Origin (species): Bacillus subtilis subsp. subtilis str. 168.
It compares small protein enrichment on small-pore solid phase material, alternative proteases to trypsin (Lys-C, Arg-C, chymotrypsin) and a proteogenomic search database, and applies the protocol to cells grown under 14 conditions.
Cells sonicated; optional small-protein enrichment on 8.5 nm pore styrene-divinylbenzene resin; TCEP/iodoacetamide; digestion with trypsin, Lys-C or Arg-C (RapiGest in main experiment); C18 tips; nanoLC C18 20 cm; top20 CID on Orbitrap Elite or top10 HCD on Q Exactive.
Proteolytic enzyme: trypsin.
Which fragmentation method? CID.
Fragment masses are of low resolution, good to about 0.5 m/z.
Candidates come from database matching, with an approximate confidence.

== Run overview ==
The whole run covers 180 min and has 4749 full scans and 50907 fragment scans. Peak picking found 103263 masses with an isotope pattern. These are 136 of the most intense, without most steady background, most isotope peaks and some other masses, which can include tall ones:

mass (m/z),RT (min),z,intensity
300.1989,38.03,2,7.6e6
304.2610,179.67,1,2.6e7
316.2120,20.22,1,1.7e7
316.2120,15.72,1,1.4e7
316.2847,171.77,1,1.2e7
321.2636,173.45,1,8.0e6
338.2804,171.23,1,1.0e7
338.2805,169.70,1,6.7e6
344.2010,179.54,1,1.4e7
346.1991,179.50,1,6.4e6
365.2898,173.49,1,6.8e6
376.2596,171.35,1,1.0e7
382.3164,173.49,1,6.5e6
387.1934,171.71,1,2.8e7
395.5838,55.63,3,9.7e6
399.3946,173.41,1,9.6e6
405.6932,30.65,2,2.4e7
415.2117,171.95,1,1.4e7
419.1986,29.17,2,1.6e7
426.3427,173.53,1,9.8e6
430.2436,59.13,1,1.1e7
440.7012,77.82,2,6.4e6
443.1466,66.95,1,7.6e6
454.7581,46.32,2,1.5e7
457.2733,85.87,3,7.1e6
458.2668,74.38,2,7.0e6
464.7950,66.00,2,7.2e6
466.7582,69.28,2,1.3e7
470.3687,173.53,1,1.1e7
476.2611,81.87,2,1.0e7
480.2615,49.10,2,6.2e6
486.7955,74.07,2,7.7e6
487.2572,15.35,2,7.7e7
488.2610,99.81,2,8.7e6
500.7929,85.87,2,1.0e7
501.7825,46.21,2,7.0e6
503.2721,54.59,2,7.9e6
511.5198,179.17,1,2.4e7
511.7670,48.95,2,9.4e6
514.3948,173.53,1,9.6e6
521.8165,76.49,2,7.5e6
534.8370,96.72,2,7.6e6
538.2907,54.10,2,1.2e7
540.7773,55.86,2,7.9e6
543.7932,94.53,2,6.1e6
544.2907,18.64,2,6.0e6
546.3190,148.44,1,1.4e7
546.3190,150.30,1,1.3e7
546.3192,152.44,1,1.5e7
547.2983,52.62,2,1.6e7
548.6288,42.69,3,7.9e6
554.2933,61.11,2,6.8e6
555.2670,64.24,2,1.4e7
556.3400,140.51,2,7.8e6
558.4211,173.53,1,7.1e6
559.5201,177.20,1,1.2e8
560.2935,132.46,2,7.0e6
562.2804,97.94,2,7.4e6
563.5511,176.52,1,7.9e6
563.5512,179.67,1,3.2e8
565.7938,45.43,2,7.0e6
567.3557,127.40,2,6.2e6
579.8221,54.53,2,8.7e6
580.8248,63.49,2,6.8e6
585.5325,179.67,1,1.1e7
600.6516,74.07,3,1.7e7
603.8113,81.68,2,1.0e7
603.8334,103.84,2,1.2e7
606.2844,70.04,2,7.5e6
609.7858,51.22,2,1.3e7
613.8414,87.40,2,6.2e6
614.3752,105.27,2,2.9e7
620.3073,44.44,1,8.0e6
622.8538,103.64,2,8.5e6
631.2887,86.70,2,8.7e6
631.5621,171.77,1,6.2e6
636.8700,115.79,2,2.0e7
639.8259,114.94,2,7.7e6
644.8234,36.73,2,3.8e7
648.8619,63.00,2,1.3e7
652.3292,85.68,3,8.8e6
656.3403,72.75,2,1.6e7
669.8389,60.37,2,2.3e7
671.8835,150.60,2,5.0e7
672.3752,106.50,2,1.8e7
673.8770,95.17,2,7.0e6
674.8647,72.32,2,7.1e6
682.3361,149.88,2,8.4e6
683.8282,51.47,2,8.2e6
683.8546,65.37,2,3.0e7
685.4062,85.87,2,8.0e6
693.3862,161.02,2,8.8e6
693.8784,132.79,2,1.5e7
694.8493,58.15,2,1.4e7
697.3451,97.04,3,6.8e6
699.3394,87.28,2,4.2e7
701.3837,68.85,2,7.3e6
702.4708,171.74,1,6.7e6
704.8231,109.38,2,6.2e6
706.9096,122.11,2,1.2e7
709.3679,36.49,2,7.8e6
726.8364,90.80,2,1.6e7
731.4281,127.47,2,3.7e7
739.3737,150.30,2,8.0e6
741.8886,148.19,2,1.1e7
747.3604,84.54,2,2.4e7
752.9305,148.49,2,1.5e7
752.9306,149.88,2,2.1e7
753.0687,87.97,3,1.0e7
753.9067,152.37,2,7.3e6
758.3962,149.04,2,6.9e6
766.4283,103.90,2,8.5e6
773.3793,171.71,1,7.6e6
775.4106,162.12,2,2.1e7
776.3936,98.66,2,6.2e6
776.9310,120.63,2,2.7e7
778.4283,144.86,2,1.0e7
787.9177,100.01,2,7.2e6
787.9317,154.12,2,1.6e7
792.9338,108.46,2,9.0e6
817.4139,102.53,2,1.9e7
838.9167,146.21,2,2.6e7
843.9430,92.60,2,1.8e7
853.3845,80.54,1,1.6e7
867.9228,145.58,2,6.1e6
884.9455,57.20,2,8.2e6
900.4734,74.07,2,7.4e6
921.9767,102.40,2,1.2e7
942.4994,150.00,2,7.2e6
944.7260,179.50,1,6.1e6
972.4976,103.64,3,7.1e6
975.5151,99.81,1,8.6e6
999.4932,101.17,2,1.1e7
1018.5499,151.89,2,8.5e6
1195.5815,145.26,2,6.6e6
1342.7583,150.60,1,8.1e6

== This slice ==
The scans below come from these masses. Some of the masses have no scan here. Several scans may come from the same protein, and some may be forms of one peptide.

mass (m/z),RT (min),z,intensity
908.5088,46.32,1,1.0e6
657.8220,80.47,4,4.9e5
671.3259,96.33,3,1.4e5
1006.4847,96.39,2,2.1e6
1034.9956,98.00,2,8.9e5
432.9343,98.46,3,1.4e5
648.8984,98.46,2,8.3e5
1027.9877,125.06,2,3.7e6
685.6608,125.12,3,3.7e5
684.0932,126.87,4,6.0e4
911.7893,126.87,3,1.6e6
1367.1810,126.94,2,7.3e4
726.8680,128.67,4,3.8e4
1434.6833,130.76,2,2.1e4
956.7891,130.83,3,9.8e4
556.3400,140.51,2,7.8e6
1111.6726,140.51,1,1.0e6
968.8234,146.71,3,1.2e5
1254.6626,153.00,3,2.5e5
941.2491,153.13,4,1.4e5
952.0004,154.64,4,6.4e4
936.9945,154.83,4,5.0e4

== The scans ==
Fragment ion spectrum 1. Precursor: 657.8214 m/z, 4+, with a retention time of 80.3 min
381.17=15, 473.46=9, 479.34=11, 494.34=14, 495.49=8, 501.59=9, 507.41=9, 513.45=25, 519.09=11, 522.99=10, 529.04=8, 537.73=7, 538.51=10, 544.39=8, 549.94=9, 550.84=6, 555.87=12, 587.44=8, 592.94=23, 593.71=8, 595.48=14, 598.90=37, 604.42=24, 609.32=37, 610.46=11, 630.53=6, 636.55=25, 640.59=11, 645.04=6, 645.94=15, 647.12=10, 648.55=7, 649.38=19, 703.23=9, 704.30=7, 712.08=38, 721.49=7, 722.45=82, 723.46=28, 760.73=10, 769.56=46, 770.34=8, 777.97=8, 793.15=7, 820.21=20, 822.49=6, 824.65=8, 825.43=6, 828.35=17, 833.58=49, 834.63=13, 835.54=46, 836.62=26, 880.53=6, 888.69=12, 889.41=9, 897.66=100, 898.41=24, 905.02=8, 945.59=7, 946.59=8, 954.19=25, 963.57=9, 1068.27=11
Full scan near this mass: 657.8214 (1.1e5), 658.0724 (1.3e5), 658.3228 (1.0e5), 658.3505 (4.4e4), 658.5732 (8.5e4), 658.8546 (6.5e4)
Fragment assignments: y3 +PHK 381.17, y4 +L 494.34, y5 +D 609.32, y6 +L 722.45, y7 +I 835.54, y8 +Q 963.57, y13 2+ 793.15, y15 2+ +HS 905.02, b8 2+ 479.34, b12 2+ 712.08, b13 2+ +D 769.56, b14 2+ +Q 833.58, b15 2+ +Q 897.66, b15 3+ 598.90, b16 2+ +I 954.19, b18 2+ +LD 1068.27, b11-H2O 2+ 645.94, y5 iso1 610.46, y6 iso1 723.46
Likeliest peptide: (+43.01)-RGMMTTVHSYTNDQQILDLPHK (prob. 65%)

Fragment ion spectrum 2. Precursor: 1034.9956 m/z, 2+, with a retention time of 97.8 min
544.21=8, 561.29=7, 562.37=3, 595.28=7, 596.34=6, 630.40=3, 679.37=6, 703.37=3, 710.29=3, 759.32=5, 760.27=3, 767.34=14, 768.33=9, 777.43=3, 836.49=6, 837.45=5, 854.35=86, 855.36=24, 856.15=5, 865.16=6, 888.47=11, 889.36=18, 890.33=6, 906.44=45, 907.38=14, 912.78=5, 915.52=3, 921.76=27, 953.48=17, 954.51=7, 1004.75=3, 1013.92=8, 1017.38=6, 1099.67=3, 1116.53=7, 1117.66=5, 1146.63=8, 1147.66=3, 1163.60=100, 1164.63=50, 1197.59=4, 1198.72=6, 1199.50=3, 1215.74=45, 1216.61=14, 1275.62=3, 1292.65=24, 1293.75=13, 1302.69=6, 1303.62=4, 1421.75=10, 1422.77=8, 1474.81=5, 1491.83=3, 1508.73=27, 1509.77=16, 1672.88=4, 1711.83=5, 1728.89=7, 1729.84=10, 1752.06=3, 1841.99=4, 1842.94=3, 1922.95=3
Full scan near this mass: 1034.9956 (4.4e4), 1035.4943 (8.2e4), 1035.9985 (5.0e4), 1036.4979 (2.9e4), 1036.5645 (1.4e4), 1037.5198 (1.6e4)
Fragment assignments: y5 595.28, y6 +D 710.29, y7 +G 767.34, y8 +S 854.35, y9 +V 953.48, y11 +PL 1163.60, y12 +E 1292.65, y13 +E 1421.75, y14 +S 1508.73, y16 +GY 1728.89, y16 2+ 865.16, y17 +L 1841.99, y17 2+ 921.76, b5 561.29, b7 +SE 777.43, b8 +E 906.44, b10 +PL 1116.53, b11 +V 1215.74, b12 +S 1302.69, b14 +GD 1474.81, b18 1922.95, y11-NH3 1146.63, y12-NH3 1275.62, y16-NH3 1711.83, b6-H2O 630.40, b7-H2O 759.32, b8-H2O 888.47, b11-H2O 1197.59, b5 iso1 562.37, b7-H2O iso1 760.27, y8 iso1 855.36, b8 iso1 907.38, y9 iso1 954.51, b10 iso1 1117.66, y11-NH3 iso1 1147.66, y11 iso1 1164.63, b11 iso1 1216.61, y12 iso1 1293.75, b12 iso1 1303.62, y13 iso1 1422.77, y14 iso1 1509.77, y17 iso1 1842.94
Likeliest peptide: (+57.02)-GILGYSEEPLVSGDYNGNK (prob. 60%)

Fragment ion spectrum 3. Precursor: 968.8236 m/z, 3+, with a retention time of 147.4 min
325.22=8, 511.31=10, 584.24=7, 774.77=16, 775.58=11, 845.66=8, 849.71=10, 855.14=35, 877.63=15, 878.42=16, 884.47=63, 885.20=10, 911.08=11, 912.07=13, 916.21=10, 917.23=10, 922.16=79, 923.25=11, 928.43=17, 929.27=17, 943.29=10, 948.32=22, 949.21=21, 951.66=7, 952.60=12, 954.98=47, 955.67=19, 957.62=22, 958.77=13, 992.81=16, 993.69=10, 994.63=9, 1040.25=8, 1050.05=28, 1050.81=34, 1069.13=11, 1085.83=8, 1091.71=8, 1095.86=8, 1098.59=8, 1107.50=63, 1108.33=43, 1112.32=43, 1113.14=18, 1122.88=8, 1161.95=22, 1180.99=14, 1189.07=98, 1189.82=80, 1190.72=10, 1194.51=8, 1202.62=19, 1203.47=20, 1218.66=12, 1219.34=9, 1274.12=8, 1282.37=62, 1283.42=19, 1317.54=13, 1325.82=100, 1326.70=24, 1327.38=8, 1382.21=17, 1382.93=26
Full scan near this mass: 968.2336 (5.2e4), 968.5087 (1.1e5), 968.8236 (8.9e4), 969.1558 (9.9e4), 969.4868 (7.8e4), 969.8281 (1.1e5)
Fragment assignments: y8 877.63, y10 +VD 1091.71, y14 2+ 774.77, y16 2+ +GY 884.47, y17 2+ +S 928.43, y20 2+ +DNE 1107.50, y21 2+ +Y 1189.07, y22 3+ +W 855.14, b10 1194.51, b3-H2O 325.22, b4-H2O 511.31, y18 2+ or y9 992.81
Likeliest peptide: (+43.01)-VISWYDNESGYSNRVVDLAAYIAKK (prob. 35%)

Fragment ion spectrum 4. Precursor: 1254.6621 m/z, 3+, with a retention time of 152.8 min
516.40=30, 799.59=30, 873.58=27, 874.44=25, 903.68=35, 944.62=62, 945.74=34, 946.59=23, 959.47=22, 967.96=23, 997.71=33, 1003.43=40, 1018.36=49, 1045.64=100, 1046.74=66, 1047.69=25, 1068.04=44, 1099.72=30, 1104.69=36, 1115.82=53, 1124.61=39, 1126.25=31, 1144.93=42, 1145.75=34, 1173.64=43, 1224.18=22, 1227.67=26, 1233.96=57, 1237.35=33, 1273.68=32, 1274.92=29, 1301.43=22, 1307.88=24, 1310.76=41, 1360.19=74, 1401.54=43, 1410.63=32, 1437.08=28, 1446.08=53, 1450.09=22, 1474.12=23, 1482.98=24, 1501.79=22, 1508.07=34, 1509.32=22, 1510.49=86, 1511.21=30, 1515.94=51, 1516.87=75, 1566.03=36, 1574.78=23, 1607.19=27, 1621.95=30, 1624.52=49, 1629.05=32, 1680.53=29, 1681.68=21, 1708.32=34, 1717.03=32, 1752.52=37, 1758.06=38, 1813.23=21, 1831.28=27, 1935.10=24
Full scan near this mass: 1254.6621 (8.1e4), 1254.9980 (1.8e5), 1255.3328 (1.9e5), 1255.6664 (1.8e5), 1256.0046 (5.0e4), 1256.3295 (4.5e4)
Fragment assignments: y5 516.40, y8 +EEV 873.58, y9 +A 944.62, y10 +T 1045.64, y11 +V 1144.93, y12 +E 1273.68, y14 +NQ 1515.94, y15 +L 1629.05, y16 +E 1758.06, b8 799.59, b10 +PT 997.71, b13 +PNV 1307.88, b15 +SL 1508.07, b16 +V 1607.19, b19 2+ +DLV 967.96, b20 2+ +A 1003.43, b30 2+ 1574.78, y9 iso1 945.74, y10 iso1 1046.74, y11 iso1 1145.75
Likeliest peptide: LNGGAMRVPTPNVSLVDLVAELNQEVTAEEVNAALK (prob. 99%)

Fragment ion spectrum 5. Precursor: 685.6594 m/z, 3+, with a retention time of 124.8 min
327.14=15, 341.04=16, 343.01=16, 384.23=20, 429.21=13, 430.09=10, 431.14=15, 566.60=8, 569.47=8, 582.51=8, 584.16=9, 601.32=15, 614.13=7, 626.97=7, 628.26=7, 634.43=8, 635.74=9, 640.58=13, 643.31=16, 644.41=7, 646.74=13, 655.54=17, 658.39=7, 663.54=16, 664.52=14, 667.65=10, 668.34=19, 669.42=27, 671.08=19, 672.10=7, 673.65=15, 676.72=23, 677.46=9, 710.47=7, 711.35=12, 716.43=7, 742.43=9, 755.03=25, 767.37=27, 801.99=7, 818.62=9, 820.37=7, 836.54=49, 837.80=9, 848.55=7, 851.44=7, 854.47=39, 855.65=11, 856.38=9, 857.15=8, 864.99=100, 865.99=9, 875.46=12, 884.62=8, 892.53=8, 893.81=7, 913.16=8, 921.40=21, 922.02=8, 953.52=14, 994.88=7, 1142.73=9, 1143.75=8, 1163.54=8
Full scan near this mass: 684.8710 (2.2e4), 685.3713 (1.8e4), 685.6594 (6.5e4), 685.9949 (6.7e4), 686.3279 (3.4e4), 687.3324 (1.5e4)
Fragment assignments: y6 710.47, y7 +G 767.37, y8 +S 854.47, y9 +V 953.52, y11 +PL 1163.54, y11 2+ 582.51, y12 2+ +E 646.74, y13 2+ +E 711.35, y14 2+ +S 755.03, y15 2+ +Y 836.54, y16 2+ +G 864.99, y17 2+ +L 921.40, b3 +(+43.01)-GIL 327.14, b4 +G 384.23, b6 +YS 634.43, b8 +EE 892.53, b11 2+ +PLV 601.32, b13 2+ +SG 673.65, y8 iso1 855.65
Likeliest peptide: (+43.01)-GILGYSEEPLVSGDYNGNK (prob. 80%)

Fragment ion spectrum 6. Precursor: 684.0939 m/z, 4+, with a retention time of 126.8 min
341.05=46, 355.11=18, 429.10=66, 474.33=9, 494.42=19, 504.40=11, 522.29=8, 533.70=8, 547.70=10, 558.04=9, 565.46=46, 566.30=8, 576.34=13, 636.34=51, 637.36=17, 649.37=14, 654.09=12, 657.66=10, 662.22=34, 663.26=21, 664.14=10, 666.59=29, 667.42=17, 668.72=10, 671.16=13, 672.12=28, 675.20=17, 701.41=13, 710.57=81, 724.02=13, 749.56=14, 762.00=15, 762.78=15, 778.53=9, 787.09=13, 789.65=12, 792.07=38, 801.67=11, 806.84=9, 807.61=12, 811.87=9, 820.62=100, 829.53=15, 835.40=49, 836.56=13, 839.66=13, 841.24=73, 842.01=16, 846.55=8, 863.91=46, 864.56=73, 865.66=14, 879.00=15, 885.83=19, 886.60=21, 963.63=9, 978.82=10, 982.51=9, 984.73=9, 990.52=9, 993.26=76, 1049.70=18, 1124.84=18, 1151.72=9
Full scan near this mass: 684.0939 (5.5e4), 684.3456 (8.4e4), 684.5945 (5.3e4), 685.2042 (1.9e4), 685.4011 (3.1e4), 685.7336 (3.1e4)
Fragment assignments: y4 494.42, y5 +A 565.46, y6 +A 636.34, y7 +L 749.56, y8 +D 864.56, y9 +V 963.63, y13 2+ 710.57, y14 2+ +Y 792.07, y15 2+ +G 820.62, y16 2+ +S 863.91, y20 2+ 1124.84, y22 3+ +SW 841.24, b5 649.37, b10 1151.72, b17 2+ 993.26, b18 2+ +L 1049.70, y8-H2O 846.55, b8-NH3 990.52, y5 iso1 566.30, y6 iso1 637.36, y8 iso1 865.66
Likeliest peptide: VISWYDNESGYSNRVVDLAAYIAK (prob. 99%)

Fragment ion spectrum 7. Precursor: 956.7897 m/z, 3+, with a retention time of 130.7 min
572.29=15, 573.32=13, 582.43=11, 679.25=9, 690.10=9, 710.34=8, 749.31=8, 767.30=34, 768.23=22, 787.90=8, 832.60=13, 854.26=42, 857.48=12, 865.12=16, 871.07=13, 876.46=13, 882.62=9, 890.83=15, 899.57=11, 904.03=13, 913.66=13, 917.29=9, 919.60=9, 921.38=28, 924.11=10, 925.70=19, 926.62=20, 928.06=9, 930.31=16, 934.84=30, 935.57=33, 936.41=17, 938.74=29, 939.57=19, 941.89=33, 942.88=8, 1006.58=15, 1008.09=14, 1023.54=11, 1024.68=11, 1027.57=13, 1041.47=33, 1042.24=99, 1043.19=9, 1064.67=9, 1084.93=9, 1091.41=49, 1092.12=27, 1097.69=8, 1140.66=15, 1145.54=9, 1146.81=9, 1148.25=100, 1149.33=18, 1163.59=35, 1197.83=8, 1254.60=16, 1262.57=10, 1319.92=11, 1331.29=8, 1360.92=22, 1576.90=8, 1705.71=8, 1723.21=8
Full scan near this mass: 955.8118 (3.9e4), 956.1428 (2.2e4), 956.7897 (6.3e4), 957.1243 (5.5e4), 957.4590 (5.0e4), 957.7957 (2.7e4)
Fragment assignments: y6 710.34, y7 +G 767.30, y8 +S 854.26, y11 +PLV 1163.59, y11 2+ 582.43, y16 2+ 865.12, y17 2+ +L 921.38, y19 2+ +GI 1006.58, y20 2+ +K(+43.01) 1092.12, y21 2+ +L 1148.25, b8 857.48, b10 +GI 1027.57, b11 +L 1140.66, b15 1576.90, b16 +E 1705.71, b19 2+ +PLV 1008.09, y7-H2O 749.31, y11-H2O 1145.54
Likeliest peptide: EAAEGDLK(+43.01)GILGYSEEPLVSGDYNGNK (prob. 40%)

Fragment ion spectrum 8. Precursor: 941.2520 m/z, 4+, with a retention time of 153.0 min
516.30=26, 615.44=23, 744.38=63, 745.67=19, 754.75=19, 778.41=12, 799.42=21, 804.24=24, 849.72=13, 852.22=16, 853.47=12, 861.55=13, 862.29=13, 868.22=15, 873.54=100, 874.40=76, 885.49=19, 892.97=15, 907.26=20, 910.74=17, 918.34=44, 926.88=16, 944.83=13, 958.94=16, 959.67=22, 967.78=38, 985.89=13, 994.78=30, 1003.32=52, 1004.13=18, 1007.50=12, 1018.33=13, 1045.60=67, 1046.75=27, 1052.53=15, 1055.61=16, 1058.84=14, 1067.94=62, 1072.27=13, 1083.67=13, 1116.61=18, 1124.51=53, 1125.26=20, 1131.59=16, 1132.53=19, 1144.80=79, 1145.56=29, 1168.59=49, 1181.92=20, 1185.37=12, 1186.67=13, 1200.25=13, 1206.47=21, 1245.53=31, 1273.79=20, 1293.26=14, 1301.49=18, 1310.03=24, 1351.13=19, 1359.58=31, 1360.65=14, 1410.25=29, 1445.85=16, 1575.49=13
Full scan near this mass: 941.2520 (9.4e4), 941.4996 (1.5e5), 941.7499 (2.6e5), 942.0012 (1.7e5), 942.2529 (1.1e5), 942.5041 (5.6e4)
Same neutral mass as scan 4, at another charge and at about the same time. The peaks in common include that scan's b8, b19 2+, b20 2+, y8, y10, y11 and y12.
Fragment assignments: y6 615.44, y7 +E 744.38, y8 +E 873.54, y10 +TA 1045.60, y11 +V 1144.80, y12 +E 1273.79, b8 799.42, b16 2+ 804.24, b17 2+ +D 861.55, b18 2+ +L 918.34, b19 2+ +V 967.78, b20 2+ +A 1003.32, b21 2+ +E 1067.94, b22 2+ +L 1124.51, b24 2+ +NQ 1245.53, b25 2+ +E 1310.03, b26 2+ +V 1359.58, b21-H2O 2+ 1058.84, y5 or a6 516.30, y10 iso1 1046.75
Likeliest peptide: LNGGAMRVPTPNVSLVDLVAELNQEVTAEEVNAALK (prob. 90%)

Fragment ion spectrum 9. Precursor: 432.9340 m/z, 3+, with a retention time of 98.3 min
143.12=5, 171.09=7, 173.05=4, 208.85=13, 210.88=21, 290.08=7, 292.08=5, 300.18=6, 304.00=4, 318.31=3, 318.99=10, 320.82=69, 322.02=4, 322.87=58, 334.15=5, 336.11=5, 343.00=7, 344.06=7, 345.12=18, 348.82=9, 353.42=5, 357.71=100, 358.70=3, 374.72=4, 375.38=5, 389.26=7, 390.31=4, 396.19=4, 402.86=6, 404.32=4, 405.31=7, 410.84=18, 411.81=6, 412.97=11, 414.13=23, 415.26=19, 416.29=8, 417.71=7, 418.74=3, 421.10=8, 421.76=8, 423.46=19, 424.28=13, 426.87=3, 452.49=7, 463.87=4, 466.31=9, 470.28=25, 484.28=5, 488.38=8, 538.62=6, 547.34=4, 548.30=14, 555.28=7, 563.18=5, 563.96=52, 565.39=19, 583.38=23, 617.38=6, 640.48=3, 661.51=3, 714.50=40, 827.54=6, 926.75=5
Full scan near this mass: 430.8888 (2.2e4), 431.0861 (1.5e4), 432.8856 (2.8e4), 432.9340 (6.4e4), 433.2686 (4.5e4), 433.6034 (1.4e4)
Fragment assignments: y3 +K(+43.01)GK 375.38, y4 +L 488.38, y5 +E 617.38, y6 +P 714.50, y6 2+ 357.71, y7 +L 827.54, y7 2+ 414.13, y8 +V 926.75, y8 2+ 463.87, y10 2+ +SL 563.96, b2 +AV 171.09, b5 +SLV 470.28, b6 +L 583.38, b10 2+ 547.34, y6-H2O 2+ 348.82, b6-H2O 565.39, a2 143.12
Likeliest peptide: AVSLVLPELK(+43.01)GK (prob. 85%)

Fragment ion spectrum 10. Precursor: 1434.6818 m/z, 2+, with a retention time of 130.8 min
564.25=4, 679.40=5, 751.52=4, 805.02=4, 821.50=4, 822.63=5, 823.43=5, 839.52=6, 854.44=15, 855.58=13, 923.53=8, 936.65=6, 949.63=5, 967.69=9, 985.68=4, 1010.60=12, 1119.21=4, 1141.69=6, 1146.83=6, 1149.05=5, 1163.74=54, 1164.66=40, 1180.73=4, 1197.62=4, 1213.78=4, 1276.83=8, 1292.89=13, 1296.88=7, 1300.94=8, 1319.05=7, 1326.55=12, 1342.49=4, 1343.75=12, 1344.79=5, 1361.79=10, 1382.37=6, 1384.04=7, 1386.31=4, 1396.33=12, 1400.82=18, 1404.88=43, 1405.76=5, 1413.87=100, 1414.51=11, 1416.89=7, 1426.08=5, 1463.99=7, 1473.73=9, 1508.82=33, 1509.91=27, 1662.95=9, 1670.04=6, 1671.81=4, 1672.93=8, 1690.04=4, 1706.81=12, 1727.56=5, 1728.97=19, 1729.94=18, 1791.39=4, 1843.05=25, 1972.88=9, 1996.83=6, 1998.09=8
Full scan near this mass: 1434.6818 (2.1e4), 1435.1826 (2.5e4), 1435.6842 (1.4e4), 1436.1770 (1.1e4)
Fragment assignments: y8 854.44, y11 +PLV 1163.74, y12 +E 1292.89, y14 +SE 1508.82, y15 +Y 1671.81, y16 +G 1728.97, b12 1197.62, b26 2+ 1361.79, y9-NH3 936.65, y11-NH3 1146.83, y13-NH3 1404.88, b8-H2O 839.52, b10-NH3 1010.60, b12-NH3 1180.73, b13-NH3 1343.75, b19-NH3 1998.09, y11 iso1 1164.66, b13-NH3 iso1 1344.79, y13-NH3 iso1 1405.76, y14 iso1 1509.91, y16 iso1 1729.94
Likeliest peptide: (+43.01)-EAAEGDLKGILGYSEEPLVSGDYNGNK (prob. 35%)

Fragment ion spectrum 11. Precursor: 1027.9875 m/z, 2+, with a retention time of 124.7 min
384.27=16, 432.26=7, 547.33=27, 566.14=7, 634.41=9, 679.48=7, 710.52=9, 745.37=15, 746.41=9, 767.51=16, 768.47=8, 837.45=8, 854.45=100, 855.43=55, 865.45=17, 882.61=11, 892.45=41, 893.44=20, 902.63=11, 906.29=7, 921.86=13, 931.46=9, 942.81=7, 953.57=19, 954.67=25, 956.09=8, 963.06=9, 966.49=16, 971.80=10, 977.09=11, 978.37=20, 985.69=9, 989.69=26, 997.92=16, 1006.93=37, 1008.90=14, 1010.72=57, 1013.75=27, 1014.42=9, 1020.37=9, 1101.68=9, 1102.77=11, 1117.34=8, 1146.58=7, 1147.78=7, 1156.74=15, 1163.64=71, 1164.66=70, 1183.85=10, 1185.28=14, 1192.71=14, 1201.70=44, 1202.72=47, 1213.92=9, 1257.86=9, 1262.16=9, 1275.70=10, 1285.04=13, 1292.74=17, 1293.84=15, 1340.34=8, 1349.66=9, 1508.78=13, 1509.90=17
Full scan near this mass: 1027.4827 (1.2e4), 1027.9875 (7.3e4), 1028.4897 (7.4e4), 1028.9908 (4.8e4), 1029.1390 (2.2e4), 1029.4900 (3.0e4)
Fragment assignments: y4 432.26, y6 +DY 710.52, y7 +G 767.51, y8 +S 854.45, y9 +V 953.57, y11 +PL 1163.64, y12 +E 1292.74, y14 +SE 1508.78, b4 384.27, b5 +Y 547.33, b6 +S 634.41, b8 +EE 892.45, b9 +P 989.69, b11 +LV 1201.70, y8-NH3 837.45, y11-NH3 1146.58, y12-NH3 1275.70, b7-H2O 745.37, b7-H2O iso1 746.41, y7 iso1 768.47, y8 iso1 855.43, b8 iso1 893.44, y12 iso1 1293.84
Likeliest peptide: (+43.01)-GILGYSEEPLVSGDYNGNK (prob. 85%)

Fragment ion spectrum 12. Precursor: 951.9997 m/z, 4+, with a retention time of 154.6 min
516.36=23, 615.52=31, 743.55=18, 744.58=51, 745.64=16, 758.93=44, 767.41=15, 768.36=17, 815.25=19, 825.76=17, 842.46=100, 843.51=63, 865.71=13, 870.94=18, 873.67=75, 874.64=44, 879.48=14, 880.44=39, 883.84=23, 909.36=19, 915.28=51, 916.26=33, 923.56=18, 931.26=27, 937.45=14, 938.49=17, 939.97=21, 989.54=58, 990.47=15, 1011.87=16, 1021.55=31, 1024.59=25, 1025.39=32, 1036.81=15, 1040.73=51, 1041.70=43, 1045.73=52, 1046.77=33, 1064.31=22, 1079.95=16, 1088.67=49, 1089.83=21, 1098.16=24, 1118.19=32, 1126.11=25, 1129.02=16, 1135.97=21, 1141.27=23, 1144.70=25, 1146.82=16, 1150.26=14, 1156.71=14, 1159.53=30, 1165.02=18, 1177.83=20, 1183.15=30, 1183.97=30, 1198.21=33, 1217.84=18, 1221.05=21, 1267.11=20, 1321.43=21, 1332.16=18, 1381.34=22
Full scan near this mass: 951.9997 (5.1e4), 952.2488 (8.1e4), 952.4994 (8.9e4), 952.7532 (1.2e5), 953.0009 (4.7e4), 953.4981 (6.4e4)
Fragment assignments: y5 516.36, y6 +V 615.52, y7 +E 744.58, y8 +E 873.67, y10 +TA 1045.73, y11 +V 1144.70, y15 2+ 815.25, y17 2+ +AE 915.28, y32 3+ 1141.27, b7 743.55, b8 +V 842.46, b10 +PT 1040.73, b16 2+ 825.76, b18 2+ +DL 939.97, b20 2+ +VA 1024.59, b24 2+ 1267.11, y7 iso1 745.64, b8 iso1 843.51, y8 iso1 874.64, b10 iso1 1041.70, y10 iso1 1046.77
Likeliest peptide: (+43.01)-LNGGAMRVPTPNVSLVDLVAELNQEVTAEEVNAALK (prob. 30%)

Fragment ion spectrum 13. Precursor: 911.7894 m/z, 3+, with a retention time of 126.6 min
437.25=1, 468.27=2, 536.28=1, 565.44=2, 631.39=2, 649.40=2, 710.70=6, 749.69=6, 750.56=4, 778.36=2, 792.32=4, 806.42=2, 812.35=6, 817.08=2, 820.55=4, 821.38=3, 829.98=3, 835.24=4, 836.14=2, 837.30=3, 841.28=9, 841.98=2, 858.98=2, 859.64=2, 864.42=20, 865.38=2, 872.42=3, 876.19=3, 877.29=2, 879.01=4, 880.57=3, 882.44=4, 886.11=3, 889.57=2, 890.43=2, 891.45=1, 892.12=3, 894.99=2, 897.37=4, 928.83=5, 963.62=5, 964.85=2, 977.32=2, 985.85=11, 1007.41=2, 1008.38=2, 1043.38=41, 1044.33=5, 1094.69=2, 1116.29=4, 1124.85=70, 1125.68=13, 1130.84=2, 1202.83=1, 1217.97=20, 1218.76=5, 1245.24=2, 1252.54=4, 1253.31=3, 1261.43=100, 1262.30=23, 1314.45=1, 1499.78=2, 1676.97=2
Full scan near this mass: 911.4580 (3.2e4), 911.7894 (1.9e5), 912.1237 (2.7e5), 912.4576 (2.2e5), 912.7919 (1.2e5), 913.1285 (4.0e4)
Same neutral mass as scan 6, at another charge and at about the same time. The peaks in common include that scan's b5, y9, y13 2+, y14 2+, y15 2+, y20 2+ and y22 3+.
Fragment assignments: y9 963.62, y13 2+ 710.70, y14 2+ +Y 792.32, y15 2+ +G 820.55, y17 2+ +ES 928.83, y18 2+ +N 985.85, y19 2+ +D 1043.38, y20 2+ +Y 1124.85, y21 2+ +W 1217.97, y22 2+ +S 1261.43, y22 3+ 841.28, y23 3+ +I 879.01, b5 649.40, b15 2+ 886.11, y8 or y16 2+ 864.42
Likeliest peptide: VISWYDNESGYSNRVVDLAAYIAK (prob. 99%)

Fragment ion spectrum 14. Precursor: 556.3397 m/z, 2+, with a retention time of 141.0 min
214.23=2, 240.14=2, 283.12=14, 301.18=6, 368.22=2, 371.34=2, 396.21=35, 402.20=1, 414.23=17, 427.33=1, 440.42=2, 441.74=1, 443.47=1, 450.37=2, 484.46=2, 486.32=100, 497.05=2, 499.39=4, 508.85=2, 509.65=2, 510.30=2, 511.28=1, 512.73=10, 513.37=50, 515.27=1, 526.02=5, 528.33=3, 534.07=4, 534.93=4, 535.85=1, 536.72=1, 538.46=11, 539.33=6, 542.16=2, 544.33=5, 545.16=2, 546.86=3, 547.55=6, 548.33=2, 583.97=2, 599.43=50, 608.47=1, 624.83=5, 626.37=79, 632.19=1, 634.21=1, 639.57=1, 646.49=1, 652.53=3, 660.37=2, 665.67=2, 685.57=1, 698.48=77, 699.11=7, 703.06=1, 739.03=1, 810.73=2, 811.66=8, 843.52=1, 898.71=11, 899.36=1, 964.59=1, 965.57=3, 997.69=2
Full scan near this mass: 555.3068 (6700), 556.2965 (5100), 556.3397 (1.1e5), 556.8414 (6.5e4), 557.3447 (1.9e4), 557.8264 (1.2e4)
Fragment assignments: y4 486.32, y5 +L 599.43, y6 +V 698.48, y7 +L 811.66, y8 +S 898.71, y9 2+ +V 499.39, b3 +(+43.01)-AVS 301.18, b4 +L 414.23, b5 +V 513.37, b6 +L 626.37, b9 +PEL 965.57, b3-H2O 283.12, b4-H2O 396.21, precursor-H2O 2+ 547.55
Likeliest peptide: (+43.01)-AVSLVLPELK (prob. 90%)

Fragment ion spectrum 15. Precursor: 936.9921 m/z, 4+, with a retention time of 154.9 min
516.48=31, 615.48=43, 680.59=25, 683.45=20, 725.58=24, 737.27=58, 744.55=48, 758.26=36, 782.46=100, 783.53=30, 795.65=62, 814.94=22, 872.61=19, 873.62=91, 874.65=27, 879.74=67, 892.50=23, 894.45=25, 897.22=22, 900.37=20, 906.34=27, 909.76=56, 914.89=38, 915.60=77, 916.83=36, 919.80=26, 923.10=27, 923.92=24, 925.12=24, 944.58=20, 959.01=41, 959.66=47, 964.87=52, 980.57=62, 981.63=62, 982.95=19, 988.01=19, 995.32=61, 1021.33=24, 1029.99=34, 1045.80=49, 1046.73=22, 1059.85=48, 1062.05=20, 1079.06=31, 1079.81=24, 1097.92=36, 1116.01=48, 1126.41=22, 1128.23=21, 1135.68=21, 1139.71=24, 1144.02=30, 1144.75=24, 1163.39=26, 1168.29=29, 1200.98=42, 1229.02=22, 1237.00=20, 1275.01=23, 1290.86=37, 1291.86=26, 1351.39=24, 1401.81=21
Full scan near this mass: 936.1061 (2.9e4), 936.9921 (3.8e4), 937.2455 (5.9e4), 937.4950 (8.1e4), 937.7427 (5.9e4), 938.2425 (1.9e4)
Relative to scan 4, the neutral mass is about 17.03 Da lighter. The peaks in common include that scan's y5, y8, y9, y10 and y11. Moved by the same mass, divided by the ion's charge: that scan's b8 to 782.46, b10 to 980.57, b13 to 1290.86, b19 2+ to 959.01.
Fragment assignments: y5 516.48, y6 +V 615.48, y7 +E 744.55, y8 +E 873.62, y9 +A 944.58, y10 +T 1045.80, y11 +V 1144.75, y13 +QE 1401.81, y18 2+ 964.87, y19 2+ +L 1021.33, y21 2+ +VD 1128.23, b7 683.45, b8 +V 782.46, b10 +PT 980.57, b13 +PNV 1290.86, b16 2+ +SLV 795.65, b18 2+ +DL 909.76, b19 2+ +V 959.01, b22 2+ +AEL 1116.01, b24 2+ +NQ 1237.00, b9 or y16 2+ 879.74, b8 iso1 783.53, y8 iso1 874.65, y10 iso1 1046.73, b13 iso1 1291.86
Likeliest peptide: LN(-17.03)GGAMRVPTPNVSLVDLVAELNQEVTAEEVNAALK (prob. 60%); or LNGGAMRVPTPN(-17.03)VSLVDLVAELNQEVTAEEVNAALK (prob. 5%)
The fragments leave the site open.

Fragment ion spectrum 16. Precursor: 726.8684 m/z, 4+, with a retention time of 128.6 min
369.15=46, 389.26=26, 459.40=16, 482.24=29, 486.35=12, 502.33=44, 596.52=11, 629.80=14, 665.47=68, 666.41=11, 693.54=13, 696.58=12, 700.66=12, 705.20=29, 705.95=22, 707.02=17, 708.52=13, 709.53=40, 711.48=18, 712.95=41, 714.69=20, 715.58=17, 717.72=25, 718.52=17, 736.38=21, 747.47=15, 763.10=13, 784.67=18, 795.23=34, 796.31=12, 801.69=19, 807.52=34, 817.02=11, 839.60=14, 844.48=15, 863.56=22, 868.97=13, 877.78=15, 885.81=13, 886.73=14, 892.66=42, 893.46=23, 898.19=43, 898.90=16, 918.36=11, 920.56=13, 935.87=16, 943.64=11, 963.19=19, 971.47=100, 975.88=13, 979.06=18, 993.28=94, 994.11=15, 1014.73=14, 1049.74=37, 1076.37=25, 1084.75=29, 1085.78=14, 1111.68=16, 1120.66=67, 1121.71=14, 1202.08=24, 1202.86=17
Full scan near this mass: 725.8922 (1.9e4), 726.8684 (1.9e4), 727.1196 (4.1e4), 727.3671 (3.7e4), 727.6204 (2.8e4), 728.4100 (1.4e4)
Relative to scan 6, the neutral mass is about 171.10 Da heavier. Shared peaks include scan 6's b17 2+ and b18 2+. Shifted by that mass, divided by the ion's charge: that scan's y4 to 665.47 (y5 here), y6 to 807.52 (y7 here), y7 to 920.56 (y8 here), y14 2+ to 877.78 (y15 2+ here), y22 3+ to 898.19 (y23 3+ here).
Fragment assignments: y3 +AK(+43.01)K 389.26, y4 +I 502.33, y5 +Y 665.47, y7 +AA 807.52, y8 +L 920.56, y15 2+ 877.78, y23 3+ 898.19, b4 486.35, b17 2+ 993.28, b18 2+ +L 1049.74, b20 2+ +AA 1120.66, b21 2+ +Y 1202.08, b20-H2O 2+ 1111.68, y6 or a6 736.38, y5 iso1 666.41
Likeliest peptide: VISWYDNESGYSNRVVDLAAYIAK(+43.01)K (prob. 90%)

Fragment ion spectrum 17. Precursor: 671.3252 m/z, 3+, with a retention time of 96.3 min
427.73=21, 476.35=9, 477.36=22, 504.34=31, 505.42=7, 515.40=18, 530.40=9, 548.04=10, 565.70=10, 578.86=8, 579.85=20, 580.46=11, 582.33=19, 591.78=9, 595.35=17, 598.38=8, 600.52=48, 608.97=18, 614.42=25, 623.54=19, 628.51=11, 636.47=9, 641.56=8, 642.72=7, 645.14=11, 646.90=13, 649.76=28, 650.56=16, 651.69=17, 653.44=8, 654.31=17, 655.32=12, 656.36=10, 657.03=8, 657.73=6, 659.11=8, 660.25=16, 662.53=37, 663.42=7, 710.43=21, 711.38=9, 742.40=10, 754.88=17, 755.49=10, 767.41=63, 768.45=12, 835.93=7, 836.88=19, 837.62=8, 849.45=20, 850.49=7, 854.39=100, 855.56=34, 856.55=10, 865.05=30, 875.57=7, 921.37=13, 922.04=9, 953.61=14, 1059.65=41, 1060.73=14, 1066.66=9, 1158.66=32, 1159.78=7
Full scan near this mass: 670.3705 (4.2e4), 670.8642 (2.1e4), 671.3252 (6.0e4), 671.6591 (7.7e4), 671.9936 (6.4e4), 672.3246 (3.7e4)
Relative to scan 11, this peptide measures about 43.01 Da lighter. Recurring here: scan 11's y6, y7, y8 and y9. Shifted by that mass: that scan's b5 to 504.34, b8 to 849.45, b11 to 1158.66.
Fragment assignments: y5 595.35, y6 +D 710.43, y7 +G 767.41, y8 +S 854.39, y8 2+ 427.73, y9 +V 953.61, y9 2+ 477.36, y10 +L 1066.66, y11 2+ +P 582.33, y12 2+ +E 646.90, y14 2+ +SE 754.88, y16 2+ +GY 865.05, b5 504.34, b8 +SEE 849.45, b10 +PL 1059.65, b10 2+ 530.40, b11 +V 1158.66, b11 2+ 579.85, b12 2+ +S 623.54, a5 476.35, b5 iso1 505.42, y7 iso1 768.45, b8 iso1 850.49, y8 iso1 855.56, b10 iso1 1060.73, b11 iso1 1159.78
Likeliest peptide: GILGYSEEPLVSGDYNGNK (prob. 99%)

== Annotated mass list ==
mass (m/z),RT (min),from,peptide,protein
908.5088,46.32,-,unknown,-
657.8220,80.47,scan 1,(+43.01)-RGMMTTVHSYTNDQQILDLPHK (uncertain),"gapA, if the peptide is right"
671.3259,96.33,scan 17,GILGYSEEPLVSGDYNGNK,gapA
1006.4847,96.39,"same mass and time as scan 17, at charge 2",GILGYSEEPLVSGDYNGNK,gapA
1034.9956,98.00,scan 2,(+57.02)-GILGYSEEPLVSGDYNGNK (uncertain),"gapA, if the peptide is right"
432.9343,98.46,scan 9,AVSLVLPELK(+43.01)GK,gapA
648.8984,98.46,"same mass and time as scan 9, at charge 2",AVSLVLPELK(+43.01)GK,gapA
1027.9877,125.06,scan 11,(+43.01)-GILGYSEEPLVSGDYNGNK,gapA
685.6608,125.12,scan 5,(+43.01)-GILGYSEEPLVSGDYNGNK (uncertain),"gapA, if the peptide is right"
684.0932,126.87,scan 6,VISWYDNESGYSNRVVDLAAYIAK,gapA
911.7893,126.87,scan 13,VISWYDNESGYSNRVVDLAAYIAK,gapA
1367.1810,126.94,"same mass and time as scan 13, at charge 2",VISWYDNESGYSNRVVDLAAYIAK,gapA
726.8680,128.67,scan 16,VISWYDNESGYSNRVVDLAAYIAK(+43.01)K,gapA
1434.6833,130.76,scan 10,(+43.01)-EAAEGDLKGILGYSEEPLVSGDYNGNK (only a guess),"gapA, if the peptide is right"
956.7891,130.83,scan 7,EAAEGDLK(+43.01)GILGYSEEPLVSGDYNGNK (only a guess),"gapA, if the peptide is right"
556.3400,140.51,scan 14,(+43.01)-AVSLVLPELK,gapA
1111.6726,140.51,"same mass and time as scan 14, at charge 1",(+43.01)-AVSLVLPELK,gapA
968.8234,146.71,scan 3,(+43.01)-VISWYDNESGYSNRVVDLAAYIAKK (only a guess),"gapA, if the peptide is right"
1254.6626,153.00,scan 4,LNGGAMRVPTPNVSLVDLVAELNQEVTAEEVNAALK,gapA
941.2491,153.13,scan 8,LNGGAMRVPTPNVSLVDLVAELNQEVTAEEVNAALK,gapA
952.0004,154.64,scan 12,(+43.01)-LNGGAMRVPTPNVSLVDLVAELNQEVTAEEVNAALK (only a guess),"gapA, if the peptide is right"
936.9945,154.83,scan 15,LN(-17.03)GGAMRVPTPNVSLVDLVAELNQEVTAEEVNAALK (uncertain),"gapA, if the peptide is right"

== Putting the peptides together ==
- Scans 4, 6, 8, 9, 11, 13, 14, 16 and 17: 6 peptides of Glyceraldehyde-3-phosphate dehydrogenase 1 (gapA, P09124). These scans cover residues 215-262, 271-289 and 309-333 of its 335 residues. Scans 1, 2, 3, 5, 7, 10, 12 and 15 may belong here too.